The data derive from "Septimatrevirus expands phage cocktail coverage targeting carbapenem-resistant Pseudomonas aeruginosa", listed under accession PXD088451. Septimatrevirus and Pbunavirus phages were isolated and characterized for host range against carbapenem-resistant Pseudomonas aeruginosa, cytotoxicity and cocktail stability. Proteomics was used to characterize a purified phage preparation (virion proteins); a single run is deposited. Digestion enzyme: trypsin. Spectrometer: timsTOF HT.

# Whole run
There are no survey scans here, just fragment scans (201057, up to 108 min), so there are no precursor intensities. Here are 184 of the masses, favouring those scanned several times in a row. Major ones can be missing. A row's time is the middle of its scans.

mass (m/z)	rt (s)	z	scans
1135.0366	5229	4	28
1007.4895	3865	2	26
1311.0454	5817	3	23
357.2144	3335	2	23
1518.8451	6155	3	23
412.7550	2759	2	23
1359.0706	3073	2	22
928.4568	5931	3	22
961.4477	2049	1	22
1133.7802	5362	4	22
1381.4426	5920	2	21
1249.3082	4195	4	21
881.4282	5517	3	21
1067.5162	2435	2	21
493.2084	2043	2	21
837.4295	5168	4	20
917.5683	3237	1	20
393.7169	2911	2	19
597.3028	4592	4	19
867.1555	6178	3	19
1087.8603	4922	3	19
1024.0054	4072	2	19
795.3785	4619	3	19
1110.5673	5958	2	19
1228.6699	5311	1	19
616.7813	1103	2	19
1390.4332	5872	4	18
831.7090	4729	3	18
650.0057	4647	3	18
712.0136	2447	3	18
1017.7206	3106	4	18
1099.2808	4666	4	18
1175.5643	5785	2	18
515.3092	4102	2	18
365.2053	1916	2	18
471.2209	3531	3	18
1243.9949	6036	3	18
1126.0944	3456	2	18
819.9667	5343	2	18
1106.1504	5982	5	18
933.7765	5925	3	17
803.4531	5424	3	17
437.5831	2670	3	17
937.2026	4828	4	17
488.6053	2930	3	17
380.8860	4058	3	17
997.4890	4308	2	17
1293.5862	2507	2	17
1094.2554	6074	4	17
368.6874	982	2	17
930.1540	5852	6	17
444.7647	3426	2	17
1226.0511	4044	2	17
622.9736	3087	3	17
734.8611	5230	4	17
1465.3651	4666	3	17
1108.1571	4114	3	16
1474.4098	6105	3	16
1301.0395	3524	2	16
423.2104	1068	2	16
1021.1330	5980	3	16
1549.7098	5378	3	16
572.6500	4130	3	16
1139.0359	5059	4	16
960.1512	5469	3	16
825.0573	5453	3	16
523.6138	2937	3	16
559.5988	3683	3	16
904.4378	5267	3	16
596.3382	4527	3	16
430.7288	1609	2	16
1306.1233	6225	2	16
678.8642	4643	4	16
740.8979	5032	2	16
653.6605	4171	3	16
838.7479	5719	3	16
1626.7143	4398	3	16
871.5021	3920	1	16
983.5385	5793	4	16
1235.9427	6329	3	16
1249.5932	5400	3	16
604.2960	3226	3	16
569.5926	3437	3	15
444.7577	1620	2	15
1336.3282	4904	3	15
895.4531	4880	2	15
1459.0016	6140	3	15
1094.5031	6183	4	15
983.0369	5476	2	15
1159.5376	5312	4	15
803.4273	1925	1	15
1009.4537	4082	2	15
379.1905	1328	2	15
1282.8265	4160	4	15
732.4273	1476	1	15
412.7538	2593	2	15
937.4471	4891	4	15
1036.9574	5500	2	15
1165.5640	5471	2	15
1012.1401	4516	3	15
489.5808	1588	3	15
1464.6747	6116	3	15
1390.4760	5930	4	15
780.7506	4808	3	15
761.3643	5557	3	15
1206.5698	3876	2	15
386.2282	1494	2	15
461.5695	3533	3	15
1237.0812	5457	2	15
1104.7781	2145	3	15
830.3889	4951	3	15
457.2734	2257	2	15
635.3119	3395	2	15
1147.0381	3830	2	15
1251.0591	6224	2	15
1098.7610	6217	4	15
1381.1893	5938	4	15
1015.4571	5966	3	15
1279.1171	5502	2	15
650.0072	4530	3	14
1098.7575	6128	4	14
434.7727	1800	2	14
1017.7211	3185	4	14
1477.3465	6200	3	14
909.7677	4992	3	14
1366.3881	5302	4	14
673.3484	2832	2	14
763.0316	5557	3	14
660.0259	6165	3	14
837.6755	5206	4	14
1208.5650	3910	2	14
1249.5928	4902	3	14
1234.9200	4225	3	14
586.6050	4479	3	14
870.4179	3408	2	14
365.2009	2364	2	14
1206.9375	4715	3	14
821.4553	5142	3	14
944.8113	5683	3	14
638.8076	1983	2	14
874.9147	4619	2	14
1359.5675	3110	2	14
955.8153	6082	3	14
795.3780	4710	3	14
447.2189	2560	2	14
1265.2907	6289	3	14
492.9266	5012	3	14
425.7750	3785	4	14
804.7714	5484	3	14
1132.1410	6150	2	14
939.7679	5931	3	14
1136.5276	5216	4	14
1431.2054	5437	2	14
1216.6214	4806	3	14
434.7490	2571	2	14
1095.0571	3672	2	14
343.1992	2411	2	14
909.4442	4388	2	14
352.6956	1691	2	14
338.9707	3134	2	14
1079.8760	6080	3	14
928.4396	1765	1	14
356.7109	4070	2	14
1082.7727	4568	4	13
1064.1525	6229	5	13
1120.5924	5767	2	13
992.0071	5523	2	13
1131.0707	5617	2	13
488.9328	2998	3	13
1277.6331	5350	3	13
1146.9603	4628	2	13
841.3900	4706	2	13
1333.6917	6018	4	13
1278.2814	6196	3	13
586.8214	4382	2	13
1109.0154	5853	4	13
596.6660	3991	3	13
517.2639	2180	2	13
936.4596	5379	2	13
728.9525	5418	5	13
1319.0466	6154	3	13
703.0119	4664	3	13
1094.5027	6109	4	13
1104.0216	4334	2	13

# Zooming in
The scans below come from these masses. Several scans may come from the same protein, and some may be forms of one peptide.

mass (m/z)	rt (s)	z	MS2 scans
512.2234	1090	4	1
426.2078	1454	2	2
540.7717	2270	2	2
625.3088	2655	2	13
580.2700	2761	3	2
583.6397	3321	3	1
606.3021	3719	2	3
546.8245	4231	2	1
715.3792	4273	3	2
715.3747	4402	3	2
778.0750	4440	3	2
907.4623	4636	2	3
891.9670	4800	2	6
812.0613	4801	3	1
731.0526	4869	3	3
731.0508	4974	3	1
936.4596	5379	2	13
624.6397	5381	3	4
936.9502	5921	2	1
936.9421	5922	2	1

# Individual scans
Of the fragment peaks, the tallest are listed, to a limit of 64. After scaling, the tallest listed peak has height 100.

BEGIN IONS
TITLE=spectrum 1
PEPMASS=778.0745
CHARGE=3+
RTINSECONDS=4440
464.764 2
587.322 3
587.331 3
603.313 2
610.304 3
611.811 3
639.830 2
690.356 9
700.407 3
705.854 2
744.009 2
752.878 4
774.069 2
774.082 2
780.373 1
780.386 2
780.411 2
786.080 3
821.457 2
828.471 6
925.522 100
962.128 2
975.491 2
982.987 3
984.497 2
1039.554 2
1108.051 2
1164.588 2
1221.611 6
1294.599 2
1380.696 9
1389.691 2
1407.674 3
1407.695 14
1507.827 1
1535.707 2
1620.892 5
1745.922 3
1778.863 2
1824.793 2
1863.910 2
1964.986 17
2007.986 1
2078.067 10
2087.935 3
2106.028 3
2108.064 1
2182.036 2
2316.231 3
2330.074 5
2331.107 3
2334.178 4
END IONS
Proposed peptide: LLVDIHEQSEGWPGAINQVAR
Confidence in the match: 90%
Lower-ranked matches: -
Peak assignments:
587.322: y5
700.407: y6 +I
828.471: y8 +GA
925.522: y9 +P
1778.863: y16
2106.028: y19 +VDI
1164.588: b10
1221.611: b11 +G
1407.695: b12 +W
752.878: b13^2+ +P
1389.691: b12-18

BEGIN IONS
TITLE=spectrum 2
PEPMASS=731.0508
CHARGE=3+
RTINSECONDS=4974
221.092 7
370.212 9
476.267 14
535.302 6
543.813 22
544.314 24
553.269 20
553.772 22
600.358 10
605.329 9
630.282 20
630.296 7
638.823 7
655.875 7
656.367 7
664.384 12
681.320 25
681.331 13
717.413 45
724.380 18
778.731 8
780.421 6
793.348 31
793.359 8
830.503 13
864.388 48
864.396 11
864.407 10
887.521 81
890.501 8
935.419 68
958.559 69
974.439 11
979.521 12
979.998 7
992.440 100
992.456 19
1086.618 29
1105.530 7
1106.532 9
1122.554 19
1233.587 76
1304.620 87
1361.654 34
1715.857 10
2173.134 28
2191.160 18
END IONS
Proposed peptide: RDSDVGYAAGLQAGILQELSK
Confidence in the match: 99%
Lower-ranked matches: -
Peak assignments:
476.267: y4
717.413: y6 +LQ
830.503: y7 +I
887.521: y8 +G
958.559: y9 +A
1086.618: y10 +Q
543.813: y10^2+
600.358: y11^2+ +L
664.384: y13^2+ +AG
630.282: b6
793.348: b7 +Y
864.388: b8 +A
935.419: b9 +A
992.440: b10 +G
1105.530: b11 +L
553.269: b11^2+
1233.587: b12 +Q
1304.620: b13 +A
1361.654: b14 +G
681.331: b14^2+
1715.857: b17 +ILQ
979.521: b19^2+ +EL
535.302: y10-17^2+
655.875: y13-17^2+
974.439: b10-18
221.092: internal GY
370.212: internal AGLQ
544.314: y10^2+ isotope
553.772: b11^2+ isotope
1106.532: b11 isotope

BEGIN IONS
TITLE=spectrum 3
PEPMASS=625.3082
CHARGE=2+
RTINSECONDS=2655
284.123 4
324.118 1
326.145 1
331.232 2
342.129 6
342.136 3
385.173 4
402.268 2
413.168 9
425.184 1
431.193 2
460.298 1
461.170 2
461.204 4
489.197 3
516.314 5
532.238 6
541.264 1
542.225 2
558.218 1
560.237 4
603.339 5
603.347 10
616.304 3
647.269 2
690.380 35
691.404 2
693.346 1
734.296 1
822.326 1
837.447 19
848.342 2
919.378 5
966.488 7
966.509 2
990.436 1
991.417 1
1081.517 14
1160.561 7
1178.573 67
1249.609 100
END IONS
Proposed peptide: APDEFSSGGAALK
Confidence in the match: 99%
Lower-ranked matches: -
Peak assignments:
331.232: y3 +ALK
402.268: y4 +A
516.314: y6 +GG
603.347: y7 +S
690.380: y8 +S
837.447: y9 +F
966.488: y10 +E
1081.517: y11 +D
541.264: y11^2+
1178.573: y12 +P
284.123: b3 +APD
413.168: b4 +E
560.237: b5 +F
647.269: b6 +S
734.296: b7 +S
848.342: b9 +GG
919.378: b10 +A
1160.561: y12-18
542.225: b5-18
385.173: a4
532.238: a5
616.304: parent-18^2+
1249.609: parent
324.118: internal PDE-18
342.129: internal PDE
489.197: internal PDEF

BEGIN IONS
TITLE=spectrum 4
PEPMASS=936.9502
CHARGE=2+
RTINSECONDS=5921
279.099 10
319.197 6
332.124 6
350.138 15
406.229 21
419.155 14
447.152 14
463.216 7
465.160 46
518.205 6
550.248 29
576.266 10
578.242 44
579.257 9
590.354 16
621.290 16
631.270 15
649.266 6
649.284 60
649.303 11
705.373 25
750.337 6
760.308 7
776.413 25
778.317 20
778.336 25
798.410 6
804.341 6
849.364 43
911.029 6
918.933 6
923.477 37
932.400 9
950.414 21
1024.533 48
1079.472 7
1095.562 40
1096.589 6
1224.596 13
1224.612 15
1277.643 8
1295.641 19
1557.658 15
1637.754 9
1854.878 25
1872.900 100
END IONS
Proposed peptide: N(deam)YADLAEATFADALSTAK
Confidence in the match: 99%
Lower-ranked matches: -
Peak assignments:
319.197: y3 +TAK
406.229: y4 +S
590.354: y6 +AL
705.373: y7 +D
776.413: y8 +A
923.477: y9 +F
1024.533: y10 +T
1095.562: y11 +A
1224.612: y12 +E
1295.641: y13 +A
279.099: b2 +N(deam)Y
350.138: b3 +A
465.160: b4 +D
578.242: b5 +L
649.284: b6 +A
778.317: b7 +E
849.364: b8 +A
950.414: b9 +T
1277.643: y13-18
332.124: b3-18
447.152: b4-18
631.270: b6-18
760.308: b7-18
932.400: b9-18
1079.472: b10-18
1637.754: b16-18
550.248: a5
621.290: a6
463.216: internal YADL

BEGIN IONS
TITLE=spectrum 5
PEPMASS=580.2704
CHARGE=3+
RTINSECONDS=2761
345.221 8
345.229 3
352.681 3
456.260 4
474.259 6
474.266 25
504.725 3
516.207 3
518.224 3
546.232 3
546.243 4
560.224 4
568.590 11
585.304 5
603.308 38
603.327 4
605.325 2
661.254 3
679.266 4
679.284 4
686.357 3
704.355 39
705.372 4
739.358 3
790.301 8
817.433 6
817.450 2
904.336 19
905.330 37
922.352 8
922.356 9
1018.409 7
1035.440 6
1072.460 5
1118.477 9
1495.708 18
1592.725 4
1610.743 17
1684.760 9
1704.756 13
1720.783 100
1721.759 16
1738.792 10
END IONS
Proposed peptide: QDYRDEDLTEEGLR
Confidence in the match: 99%
Lower-ranked matches: -
Peak assignments:
345.221: y3 +GLR
474.266: y4 +E
603.308: y5 +E
704.355: y6 +T
352.681: y6^2+
817.433: y7 +L
1495.708: y12
1610.743: y13 +D
922.352: b7
1035.440: b8 +L
518.224: b8^2+
456.260: y4-18
585.304: y5-18
686.357: y6-18
739.358: y12-18^2+
1592.725: y13-18
546.232: b4-17
661.254: b5-17
790.301: b6-17
904.336: b7-18
905.330: b7-17
1018.409: b8-17
1118.477: b9-18
560.224: b9-17^2+
1738.792: parent
516.207: internal RDED

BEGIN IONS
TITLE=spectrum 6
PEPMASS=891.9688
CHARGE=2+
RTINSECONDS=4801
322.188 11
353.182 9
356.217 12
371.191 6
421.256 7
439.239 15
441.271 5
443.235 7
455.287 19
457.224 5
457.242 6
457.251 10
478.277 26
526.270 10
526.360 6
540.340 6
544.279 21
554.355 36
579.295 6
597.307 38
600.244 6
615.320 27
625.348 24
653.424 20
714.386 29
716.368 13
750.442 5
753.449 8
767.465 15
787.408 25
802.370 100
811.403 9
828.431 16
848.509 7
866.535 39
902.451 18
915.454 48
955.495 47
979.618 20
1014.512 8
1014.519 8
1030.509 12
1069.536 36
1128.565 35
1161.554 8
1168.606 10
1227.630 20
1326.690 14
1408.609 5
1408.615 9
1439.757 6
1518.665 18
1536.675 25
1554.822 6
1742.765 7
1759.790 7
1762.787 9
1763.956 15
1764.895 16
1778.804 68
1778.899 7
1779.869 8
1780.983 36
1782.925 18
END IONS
Proposed peptide: none found

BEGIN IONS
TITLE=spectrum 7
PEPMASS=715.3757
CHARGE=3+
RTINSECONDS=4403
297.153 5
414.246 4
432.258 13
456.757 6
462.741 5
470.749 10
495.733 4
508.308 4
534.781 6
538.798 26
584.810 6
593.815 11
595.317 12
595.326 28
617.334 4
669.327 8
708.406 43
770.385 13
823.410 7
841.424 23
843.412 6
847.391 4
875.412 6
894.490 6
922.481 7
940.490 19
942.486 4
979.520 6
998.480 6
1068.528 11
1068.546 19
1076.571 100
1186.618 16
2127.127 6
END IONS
Proposed peptide: EYIHINAVQPN(deam)GVLYGVTR
Confidence in the match: 95%
Lower-ranked matches: -
Peak assignments:
432.258: y4
595.317: y5 +Y
708.406: y6 +L
979.520: y9 +N(deam)GV
1076.571: y10 +P
538.798: y10^2+
770.385: b6
841.424: b7 +A
940.490: b8 +V
470.749: b8^2+
1068.546: b9 +Q
534.781: b9^2+
669.327: b12^2+ +PN(deam)G
414.246: y4-18
1186.618: y11-18
593.815: y11-18^2+
823.410: b7-18
922.481: b8-18

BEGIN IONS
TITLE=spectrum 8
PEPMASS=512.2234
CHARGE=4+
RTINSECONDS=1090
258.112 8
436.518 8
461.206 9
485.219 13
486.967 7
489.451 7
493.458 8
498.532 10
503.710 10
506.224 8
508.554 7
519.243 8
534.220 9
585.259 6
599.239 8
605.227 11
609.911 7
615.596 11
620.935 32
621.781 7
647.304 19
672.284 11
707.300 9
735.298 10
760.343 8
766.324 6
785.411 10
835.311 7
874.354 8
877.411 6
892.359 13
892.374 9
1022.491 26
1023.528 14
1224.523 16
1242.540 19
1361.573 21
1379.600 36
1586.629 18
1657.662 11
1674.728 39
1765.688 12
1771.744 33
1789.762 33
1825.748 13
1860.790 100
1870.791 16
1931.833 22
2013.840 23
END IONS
Proposed peptide: NAADASHHASDANHQAEDGK
Confidence in the match: 99%
Lower-ranked matches: -
Peak assignments:
519.243: y5
647.304: y6 +Q
1242.540: y12
1379.600: y13 +H
506.224: y14^3+ +H
1674.728: y16 +AS
1789.762: y17 +D
1860.790: y18 +A
620.935: y18^3+
1931.833: y19 +A
534.220: y10-17^2+
1224.523: y12-18
1771.744: y17-18

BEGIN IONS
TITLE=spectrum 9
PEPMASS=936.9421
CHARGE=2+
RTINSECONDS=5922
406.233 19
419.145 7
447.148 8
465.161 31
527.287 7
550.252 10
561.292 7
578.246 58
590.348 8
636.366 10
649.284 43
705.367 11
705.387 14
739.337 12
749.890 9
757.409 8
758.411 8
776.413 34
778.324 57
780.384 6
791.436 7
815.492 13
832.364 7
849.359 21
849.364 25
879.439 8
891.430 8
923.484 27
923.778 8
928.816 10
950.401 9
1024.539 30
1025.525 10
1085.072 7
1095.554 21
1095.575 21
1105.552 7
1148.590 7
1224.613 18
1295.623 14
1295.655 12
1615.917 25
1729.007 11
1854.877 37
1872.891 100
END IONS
Same precursor as scan 4 and at about the same time. Shared peaks include that scan's y6, y7, y8, y9, y10, y11, y12 and y13.
Proposed peptide: N(deam)YADLAEATFADALSTAK
Confidence in the match: 90%
Lower-ranked matches: -
Peak assignments:
406.233: y4
590.348: y6 +AL
705.387: y7 +D
776.413: y8 +A
923.484: y9 +F
1024.539: y10 +T
1095.575: y11 +A
1224.613: y12 +E
1295.655: y13 +A
879.439: y17^2+
465.161: b4
578.246: b5 +L
649.284: b6 +A
778.324: b7 +E
849.364: b8 +A
950.401: b9 +T
758.411: y8-18
447.148: b4-18
550.252: a5
1872.891: parent

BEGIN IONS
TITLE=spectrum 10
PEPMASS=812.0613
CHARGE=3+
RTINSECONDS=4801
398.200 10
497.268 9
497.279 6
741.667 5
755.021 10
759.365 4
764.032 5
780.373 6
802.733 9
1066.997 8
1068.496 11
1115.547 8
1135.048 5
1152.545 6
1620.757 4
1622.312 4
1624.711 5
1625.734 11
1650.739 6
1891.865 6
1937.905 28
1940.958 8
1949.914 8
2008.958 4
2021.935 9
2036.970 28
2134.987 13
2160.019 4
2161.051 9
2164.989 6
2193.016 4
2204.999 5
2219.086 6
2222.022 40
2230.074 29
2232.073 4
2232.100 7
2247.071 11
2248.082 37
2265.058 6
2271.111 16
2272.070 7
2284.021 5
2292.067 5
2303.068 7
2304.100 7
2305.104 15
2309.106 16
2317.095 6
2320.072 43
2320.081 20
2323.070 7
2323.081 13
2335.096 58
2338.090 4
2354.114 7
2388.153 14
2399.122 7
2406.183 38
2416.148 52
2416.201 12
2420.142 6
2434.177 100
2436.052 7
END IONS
Proposed peptide: unidentified

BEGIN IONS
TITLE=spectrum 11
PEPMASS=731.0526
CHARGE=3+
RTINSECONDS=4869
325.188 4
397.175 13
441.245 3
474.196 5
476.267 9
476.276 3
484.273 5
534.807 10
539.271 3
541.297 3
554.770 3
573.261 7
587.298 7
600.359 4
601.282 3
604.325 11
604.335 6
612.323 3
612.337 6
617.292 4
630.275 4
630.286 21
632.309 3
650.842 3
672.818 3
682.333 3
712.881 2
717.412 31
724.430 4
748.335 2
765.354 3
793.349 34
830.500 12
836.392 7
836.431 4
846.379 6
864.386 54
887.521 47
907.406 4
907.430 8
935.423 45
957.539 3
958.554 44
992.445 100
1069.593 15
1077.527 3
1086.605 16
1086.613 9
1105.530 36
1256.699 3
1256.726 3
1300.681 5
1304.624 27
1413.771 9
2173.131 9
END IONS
The same precursor as scan 2, but 2 min earlier. Shared peaks include that scan's b13, y4, y6, y7, y8, y9, y10 and y11^2+.
Proposed peptide: RDSDVGYAAGLQAGILQELSK
Confidence in the match: 99%
Lower-ranked matches: -
Peak assignments:
476.276: y4
604.335: y5 +Q
717.412: y6 +L
830.500: y7 +I
887.521: y8 +G
958.554: y9 +A
1086.613: y10 +Q
600.359: y11^2+ +L
1256.726: y12 +G
474.196: b4
573.261: b5 +V
630.286: b6 +G
793.349: b7 +Y
397.175: b7^2+
864.386: b8 +A
935.423: b9 +A
992.445: b10 +G
1105.530: b11 +L
617.292: b12^2+ +Q
1304.624: b13 +A
587.298: y5-17
1069.593: y10-17
534.807: y10-18^2+
846.379: b8-18
672.818: b14-17^2+
765.354: a7
836.392: a8
907.430: a9
1077.527: a11

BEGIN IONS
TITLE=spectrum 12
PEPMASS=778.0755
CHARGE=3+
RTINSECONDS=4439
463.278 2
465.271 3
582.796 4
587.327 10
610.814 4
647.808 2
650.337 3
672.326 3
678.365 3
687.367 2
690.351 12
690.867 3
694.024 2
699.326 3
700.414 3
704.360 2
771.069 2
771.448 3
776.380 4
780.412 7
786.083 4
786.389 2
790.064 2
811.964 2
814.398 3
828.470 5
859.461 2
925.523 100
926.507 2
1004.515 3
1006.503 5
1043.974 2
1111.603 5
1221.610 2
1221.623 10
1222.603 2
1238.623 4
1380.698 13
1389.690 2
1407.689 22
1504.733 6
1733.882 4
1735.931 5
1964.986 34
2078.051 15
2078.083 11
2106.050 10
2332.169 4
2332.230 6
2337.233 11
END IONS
Same precursor as scan 1 and at about the same time. The peaks in common include that scan's b11, b12, y5, y6, y8, y9 and y19.
Proposed peptide: LLVDIHEQSEGWPGAINQVAR
Confidence in the match: 90%
Lower-ranked matches: -
Peak assignments:
587.327: y5
700.414: y6 +I
771.448: y7 +A
828.470: y8 +G
925.523: y9 +P
1111.603: y10 +W
2106.050: y19
582.796: b10^2+
1221.610: b11 +G
1407.689: b12 +W
704.360: b12^2+
1504.733: b13 +P
1389.690: b12-18
1222.603: b11 isotope

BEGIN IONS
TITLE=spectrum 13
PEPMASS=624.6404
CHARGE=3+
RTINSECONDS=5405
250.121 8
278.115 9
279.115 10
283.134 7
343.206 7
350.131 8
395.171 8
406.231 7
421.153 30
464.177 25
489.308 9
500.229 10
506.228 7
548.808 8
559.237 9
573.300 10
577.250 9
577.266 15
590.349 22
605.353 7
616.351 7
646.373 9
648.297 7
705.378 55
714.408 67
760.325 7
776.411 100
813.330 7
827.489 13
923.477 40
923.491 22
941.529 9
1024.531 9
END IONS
Against scan 9, the neutral mass is about 0.97 Da lighter. The peaks in common include that scan's y4, y6, y7, y8, y9 and y10. Shifted by that mass: that scan's b5 to 577.266.
Proposed peptide: NYADLAEATFADALSTAK
Confidence in the match: 99%
Lower-ranked matches: -
Peak assignments:
406.231: y4
590.349: y6 +AL
705.378: y7 +D
776.411: y8 +A
923.477: y9 +F
1024.531: y10 +T
278.115: b2 +NY
464.177: b4 +AD
577.266: b5 +L
648.297: b6 +A
760.325: b7-17
250.121: a2

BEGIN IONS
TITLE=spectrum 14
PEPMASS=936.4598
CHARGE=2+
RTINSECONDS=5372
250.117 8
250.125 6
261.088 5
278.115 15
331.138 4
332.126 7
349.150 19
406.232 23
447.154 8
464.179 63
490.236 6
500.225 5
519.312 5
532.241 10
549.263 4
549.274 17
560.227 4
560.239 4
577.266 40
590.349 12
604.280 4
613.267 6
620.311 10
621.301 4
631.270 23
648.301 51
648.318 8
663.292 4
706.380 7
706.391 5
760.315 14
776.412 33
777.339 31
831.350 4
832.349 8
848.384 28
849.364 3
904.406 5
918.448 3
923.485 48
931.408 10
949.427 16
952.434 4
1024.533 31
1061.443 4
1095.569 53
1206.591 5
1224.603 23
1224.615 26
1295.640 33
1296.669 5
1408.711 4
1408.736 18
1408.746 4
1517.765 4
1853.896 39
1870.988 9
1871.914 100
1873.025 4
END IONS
Same neutral mass as scan 13, in a different charge state. Recurring here: that scan's b4, b5, b6, y4, y6, y8, y9 and y10.
Proposed peptide: NYADLAEATFADALSTAK
Confidence in the match: 99%
Lower-ranked matches: -
Peak assignments:
406.232: y4
519.312: y5 +L
590.349: y6 +A
776.412: y8 +AD
923.485: y9 +F
1024.533: y10 +T
1095.569: y11 +A
1224.615: y12 +E
1295.640: y13 +A
648.318: y13^2+
1408.736: y14 +L
278.115: b2 +NY
349.150: b3 +A
464.179: b4 +D
577.266: b5 +L
648.301: b6 +A
777.339: b7 +E
848.384: b8 +A
949.427: b9 +T
1206.591: y12-18
261.088: b2-17
331.138: b3-18
332.126: b3-17
447.154: b4-17
560.239: b5-17
631.270: b6-17
760.315: b7-17
831.350: b8-17
931.408: b9-18
250.117: a2
1871.914: parent

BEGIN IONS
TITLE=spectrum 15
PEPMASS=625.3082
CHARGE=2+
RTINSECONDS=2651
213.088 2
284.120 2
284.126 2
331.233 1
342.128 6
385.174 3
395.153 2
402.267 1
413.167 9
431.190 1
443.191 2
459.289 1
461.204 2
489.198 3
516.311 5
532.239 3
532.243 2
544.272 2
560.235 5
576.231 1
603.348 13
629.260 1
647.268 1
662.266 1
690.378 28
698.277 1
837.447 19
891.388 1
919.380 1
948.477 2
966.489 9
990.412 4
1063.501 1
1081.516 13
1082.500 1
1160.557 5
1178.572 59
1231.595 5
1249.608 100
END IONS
Same precursor as scan 3 and at about the same time. Shared peaks include that scan's y4, y6, y7, y8, y9, y10, y11 and y12.
Proposed peptide: APDEFSSGGAALK
Confidence in the match: 99%
Lower-ranked matches: -
Peak assignments:
331.233: y3 +ALK
402.267: y4 +A
459.289: y5 +G
516.311: y6 +G
603.348: y7 +S
690.378: y8 +S
837.447: y9 +F
966.489: y10 +E
1081.516: y11 +D
1178.572: y12 +P
284.126: b3 +APD
413.167: b4 +E
560.235: b5 +F
647.268: b6 +S
919.380: b10
990.412: b11 +A
948.477: y10-18
1063.501: y11-18
1160.557: y12-18
395.153: b4-18
629.260: b6-18
385.174: a4
532.239: a5
891.388: a10
1249.608: parent
213.088: internal PD
342.128: internal PDE
489.198: internal PDEF
576.231: internal PDEFS

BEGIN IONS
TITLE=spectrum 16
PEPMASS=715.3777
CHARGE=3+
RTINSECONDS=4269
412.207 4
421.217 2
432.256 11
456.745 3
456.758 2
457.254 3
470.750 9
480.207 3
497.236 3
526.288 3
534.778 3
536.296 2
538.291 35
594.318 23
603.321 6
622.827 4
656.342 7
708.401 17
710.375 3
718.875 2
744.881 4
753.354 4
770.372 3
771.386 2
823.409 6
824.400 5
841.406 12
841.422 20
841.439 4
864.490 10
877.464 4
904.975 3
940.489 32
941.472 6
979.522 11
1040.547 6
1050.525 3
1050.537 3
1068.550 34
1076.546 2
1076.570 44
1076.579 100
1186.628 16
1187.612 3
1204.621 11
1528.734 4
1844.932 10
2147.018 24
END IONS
The same precursor as scan 7, but 2 min earlier. Shared peaks include scan 7's b8, b8^2+, b9, b9^2+, y4, y6, y9 and y10.
Proposed peptide: EYIHINAVQPN(deam)GVLYGVTR
Confidence in the match: 99%
Lower-ranked matches: -
Peak assignments:
432.256: y4
708.401: y6 +LY
864.490: y8 +GV
979.522: y9 +N(deam)
1076.570: y10 +P
1204.621: y11 +Q
744.881: y14^2+ +NAV
656.342: b5
770.372: b6 +N
841.422: b7 +A
421.217: b7^2+
940.489: b8 +V
470.750: b8^2+
1068.550: b9 +Q
534.778: b9^2+
718.875: b13^2+
1186.628: y11-18
1187.612: y11-17
594.318: y11-17^2+
753.354: b6-17
823.409: b7-18
824.400: b7-17
412.207: b7-18^2+
1050.537: b9-18
1040.547: a9

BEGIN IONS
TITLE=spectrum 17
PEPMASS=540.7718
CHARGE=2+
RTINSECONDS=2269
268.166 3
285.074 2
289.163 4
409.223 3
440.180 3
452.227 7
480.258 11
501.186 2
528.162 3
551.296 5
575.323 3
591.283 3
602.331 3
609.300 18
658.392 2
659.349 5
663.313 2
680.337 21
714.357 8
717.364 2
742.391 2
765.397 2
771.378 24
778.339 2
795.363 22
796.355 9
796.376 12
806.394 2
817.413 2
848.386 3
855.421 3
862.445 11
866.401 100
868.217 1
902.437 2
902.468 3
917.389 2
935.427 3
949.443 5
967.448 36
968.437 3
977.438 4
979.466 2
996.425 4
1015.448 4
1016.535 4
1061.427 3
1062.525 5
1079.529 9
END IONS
Proposed peptide: ITADAEAYAR
Confidence in the match: 99%
Lower-ranked matches: -
Peak assignments:
409.223: y3 +YAR
480.258: y4 +A
609.300: y5 +E
680.337: y6 +A
795.363: y7 +D
866.401: y8 +A
967.448: y9 +T
591.283: y5-18
663.313: y6-17
778.339: y7-17
848.386: y8-18
949.443: y9-18
268.166: b3-18

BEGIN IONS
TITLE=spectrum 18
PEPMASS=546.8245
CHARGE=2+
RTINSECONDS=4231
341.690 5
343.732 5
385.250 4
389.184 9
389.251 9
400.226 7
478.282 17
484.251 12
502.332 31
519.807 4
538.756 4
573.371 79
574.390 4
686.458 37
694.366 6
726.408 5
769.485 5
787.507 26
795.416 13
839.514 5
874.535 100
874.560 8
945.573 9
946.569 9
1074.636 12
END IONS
Proposed peptide: FASTLAILTR
Confidence in the match: 99%
Lower-ranked matches: -
Peak assignments:
389.251: y3 +LTR
502.332: y4 +I
573.371: y5 +A
686.458: y6 +L
343.732: y6^2+
787.507: y7 +T
874.535: y8 +S
945.573: y9 +A
769.485: y7-18
385.250: y7-18^2+
389.184: b4-18
946.569: y9 isotope

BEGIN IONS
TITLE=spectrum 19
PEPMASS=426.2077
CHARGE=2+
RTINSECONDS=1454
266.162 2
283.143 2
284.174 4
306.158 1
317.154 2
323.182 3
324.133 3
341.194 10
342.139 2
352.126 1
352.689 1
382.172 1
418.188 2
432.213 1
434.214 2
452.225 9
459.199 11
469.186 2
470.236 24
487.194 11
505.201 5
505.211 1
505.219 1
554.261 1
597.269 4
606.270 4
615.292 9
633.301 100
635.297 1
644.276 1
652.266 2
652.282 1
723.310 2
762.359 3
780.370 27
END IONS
Proposed peptide: AFYEGHK
Confidence in the match: 99%
Lower-ranked matches: -
Peak assignments:
284.174: y2 +HK
341.194: y3 +G
470.236: y4 +E
633.301: y5 +Y
317.154: y5^2+
780.370: y6 +F
266.162: y2-18
323.182: y3-18
452.225: y4-18
615.292: y5-18
762.359: y6-18
324.133: internal EGH
487.194: internal YEGH

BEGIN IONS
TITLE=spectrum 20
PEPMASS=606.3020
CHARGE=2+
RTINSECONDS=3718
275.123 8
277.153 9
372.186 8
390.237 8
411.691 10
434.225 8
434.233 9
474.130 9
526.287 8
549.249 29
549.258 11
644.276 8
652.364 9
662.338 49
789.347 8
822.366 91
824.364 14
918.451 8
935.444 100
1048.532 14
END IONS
Proposed peptide: YLLC(cam)LDDTAK
Confidence in the match: 99%
Lower-ranked matches: -
Peak assignments:
434.225: y4
549.249: y5 +D
662.338: y6 +L
822.366: y7 +C(cam)
411.691: y7^2+
935.444: y8 +L
1048.532: y9 +L
277.153: b2 +YL
390.237: b3 +L

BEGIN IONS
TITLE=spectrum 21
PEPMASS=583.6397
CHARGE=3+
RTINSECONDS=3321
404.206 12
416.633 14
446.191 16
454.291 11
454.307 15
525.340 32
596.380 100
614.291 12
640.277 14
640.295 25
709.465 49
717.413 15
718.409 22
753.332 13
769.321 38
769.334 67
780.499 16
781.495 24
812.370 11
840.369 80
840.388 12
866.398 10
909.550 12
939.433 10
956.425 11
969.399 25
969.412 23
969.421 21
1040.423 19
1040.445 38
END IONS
Proposed peptide: LGHTC(cam)AEAEALAAPLPK
Confidence in the match: 99%
Lower-ranked matches: -
Peak assignments:
454.307: y4
525.340: y5 +A
596.380: y6 +A
709.465: y7 +L
780.499: y8 +A
909.550: y9 +E
640.295: b6
769.334: b7 +E
840.369: b8 +A
969.412: b9 +E
1040.445: b10 +A

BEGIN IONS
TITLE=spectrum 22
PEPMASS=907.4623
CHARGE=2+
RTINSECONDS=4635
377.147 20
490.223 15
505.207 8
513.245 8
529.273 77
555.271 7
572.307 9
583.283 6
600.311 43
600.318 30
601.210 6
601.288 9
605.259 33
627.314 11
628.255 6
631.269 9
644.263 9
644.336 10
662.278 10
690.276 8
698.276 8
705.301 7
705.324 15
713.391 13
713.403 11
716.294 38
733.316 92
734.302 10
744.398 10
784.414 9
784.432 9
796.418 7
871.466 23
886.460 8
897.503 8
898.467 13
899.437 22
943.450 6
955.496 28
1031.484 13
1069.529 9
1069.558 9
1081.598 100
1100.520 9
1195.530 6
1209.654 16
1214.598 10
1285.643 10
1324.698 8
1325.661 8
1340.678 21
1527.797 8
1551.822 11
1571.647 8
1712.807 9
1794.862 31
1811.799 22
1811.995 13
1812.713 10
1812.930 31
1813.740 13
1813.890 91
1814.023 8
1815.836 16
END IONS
Proposed peptide: DFNLDGAPISAIAPEQR
Confidence in the match: 99%
Lower-ranked matches: -
Peak assignments:
529.273: y4
600.311: y5 +A
713.391: y6 +I
784.432: y7 +A
871.466: y8 +S
1081.598: y10 +PI
1209.654: y12 +GA
1324.698: y13 +D
1551.822: y15 +NL
377.147: b3 +DFN
490.223: b4 +L
605.259: b5 +D
662.278: b6 +G
733.316: b7 +A
943.450: b9 +PI
1214.598: b12 +SAI
1285.643: b13 +A
583.283: y5-17
644.263: b6-18
716.294: b7-17
705.324: a7
898.467: parent-18^2+

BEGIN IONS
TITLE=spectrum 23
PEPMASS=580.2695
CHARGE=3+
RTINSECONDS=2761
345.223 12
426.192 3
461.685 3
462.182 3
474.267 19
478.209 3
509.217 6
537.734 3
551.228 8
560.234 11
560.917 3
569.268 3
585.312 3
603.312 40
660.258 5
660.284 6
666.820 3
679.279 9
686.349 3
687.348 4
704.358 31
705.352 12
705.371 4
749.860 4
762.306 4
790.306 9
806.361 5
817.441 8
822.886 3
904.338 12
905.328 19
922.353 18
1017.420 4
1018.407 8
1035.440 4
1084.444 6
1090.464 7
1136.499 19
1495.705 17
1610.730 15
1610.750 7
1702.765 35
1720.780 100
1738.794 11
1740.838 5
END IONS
The same precursor as scan 5 and at about the same time. Shared peaks include that scan's b8, y3, y4, y5, y6, y7, y12 and y13.
Proposed peptide: QDYRDEDLTEEGLR
Confidence in the match: 99%
Lower-ranked matches: -
Peak assignments:
345.223: y3 +GLR
474.267: y4 +E
603.312: y5 +E
704.358: y6 +T
817.441: y7 +L
666.820: y11^2+
1495.705: y12 +Y
1610.730: y13 +D
922.353: b7
461.685: b7^2+
1035.440: b8 +L
1136.499: b9 +T
686.349: y6-18
790.306: b6-17
904.338: b7-18
905.328: b7-17
1017.420: b8-18
1018.407: b8-17
509.217: b8-18^2+
560.234: b9-17^2+
1738.794: parent

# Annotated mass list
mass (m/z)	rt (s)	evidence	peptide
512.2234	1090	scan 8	NAADASHHASDANHQAEDGK
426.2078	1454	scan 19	AFYEGHK
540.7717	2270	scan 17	ITADAEAYAR
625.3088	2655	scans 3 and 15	APDEFSSGGAALK
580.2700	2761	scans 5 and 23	QDYRDEDLTEEGLR
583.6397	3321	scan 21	LGHTC(cam)AEAEALAAPLPK
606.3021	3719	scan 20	YLLC(cam)LDDTAK
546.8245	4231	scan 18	FASTLAILTR
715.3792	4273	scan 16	EYIHINAVQPN(deam)GVLYGVTR
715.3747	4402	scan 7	EYIHINAVQPN(deam)GVLYGVTR
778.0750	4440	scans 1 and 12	LLVDIHEQSEGWPGAINQVAR
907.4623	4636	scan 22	DFNLDGAPISAIAPEQR
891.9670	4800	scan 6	no label
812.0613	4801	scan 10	no label
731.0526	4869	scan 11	RDSDVGYAAGLQAGILQELSK
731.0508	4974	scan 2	RDSDVGYAAGLQAGILQELSK
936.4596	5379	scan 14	NYADLAEATFADALSTAK
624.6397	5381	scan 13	NYADLAEATFADALSTAK
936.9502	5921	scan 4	N(deam)YADLAEATFADALSTAK
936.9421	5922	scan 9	N(deam)YADLAEATFADALSTAK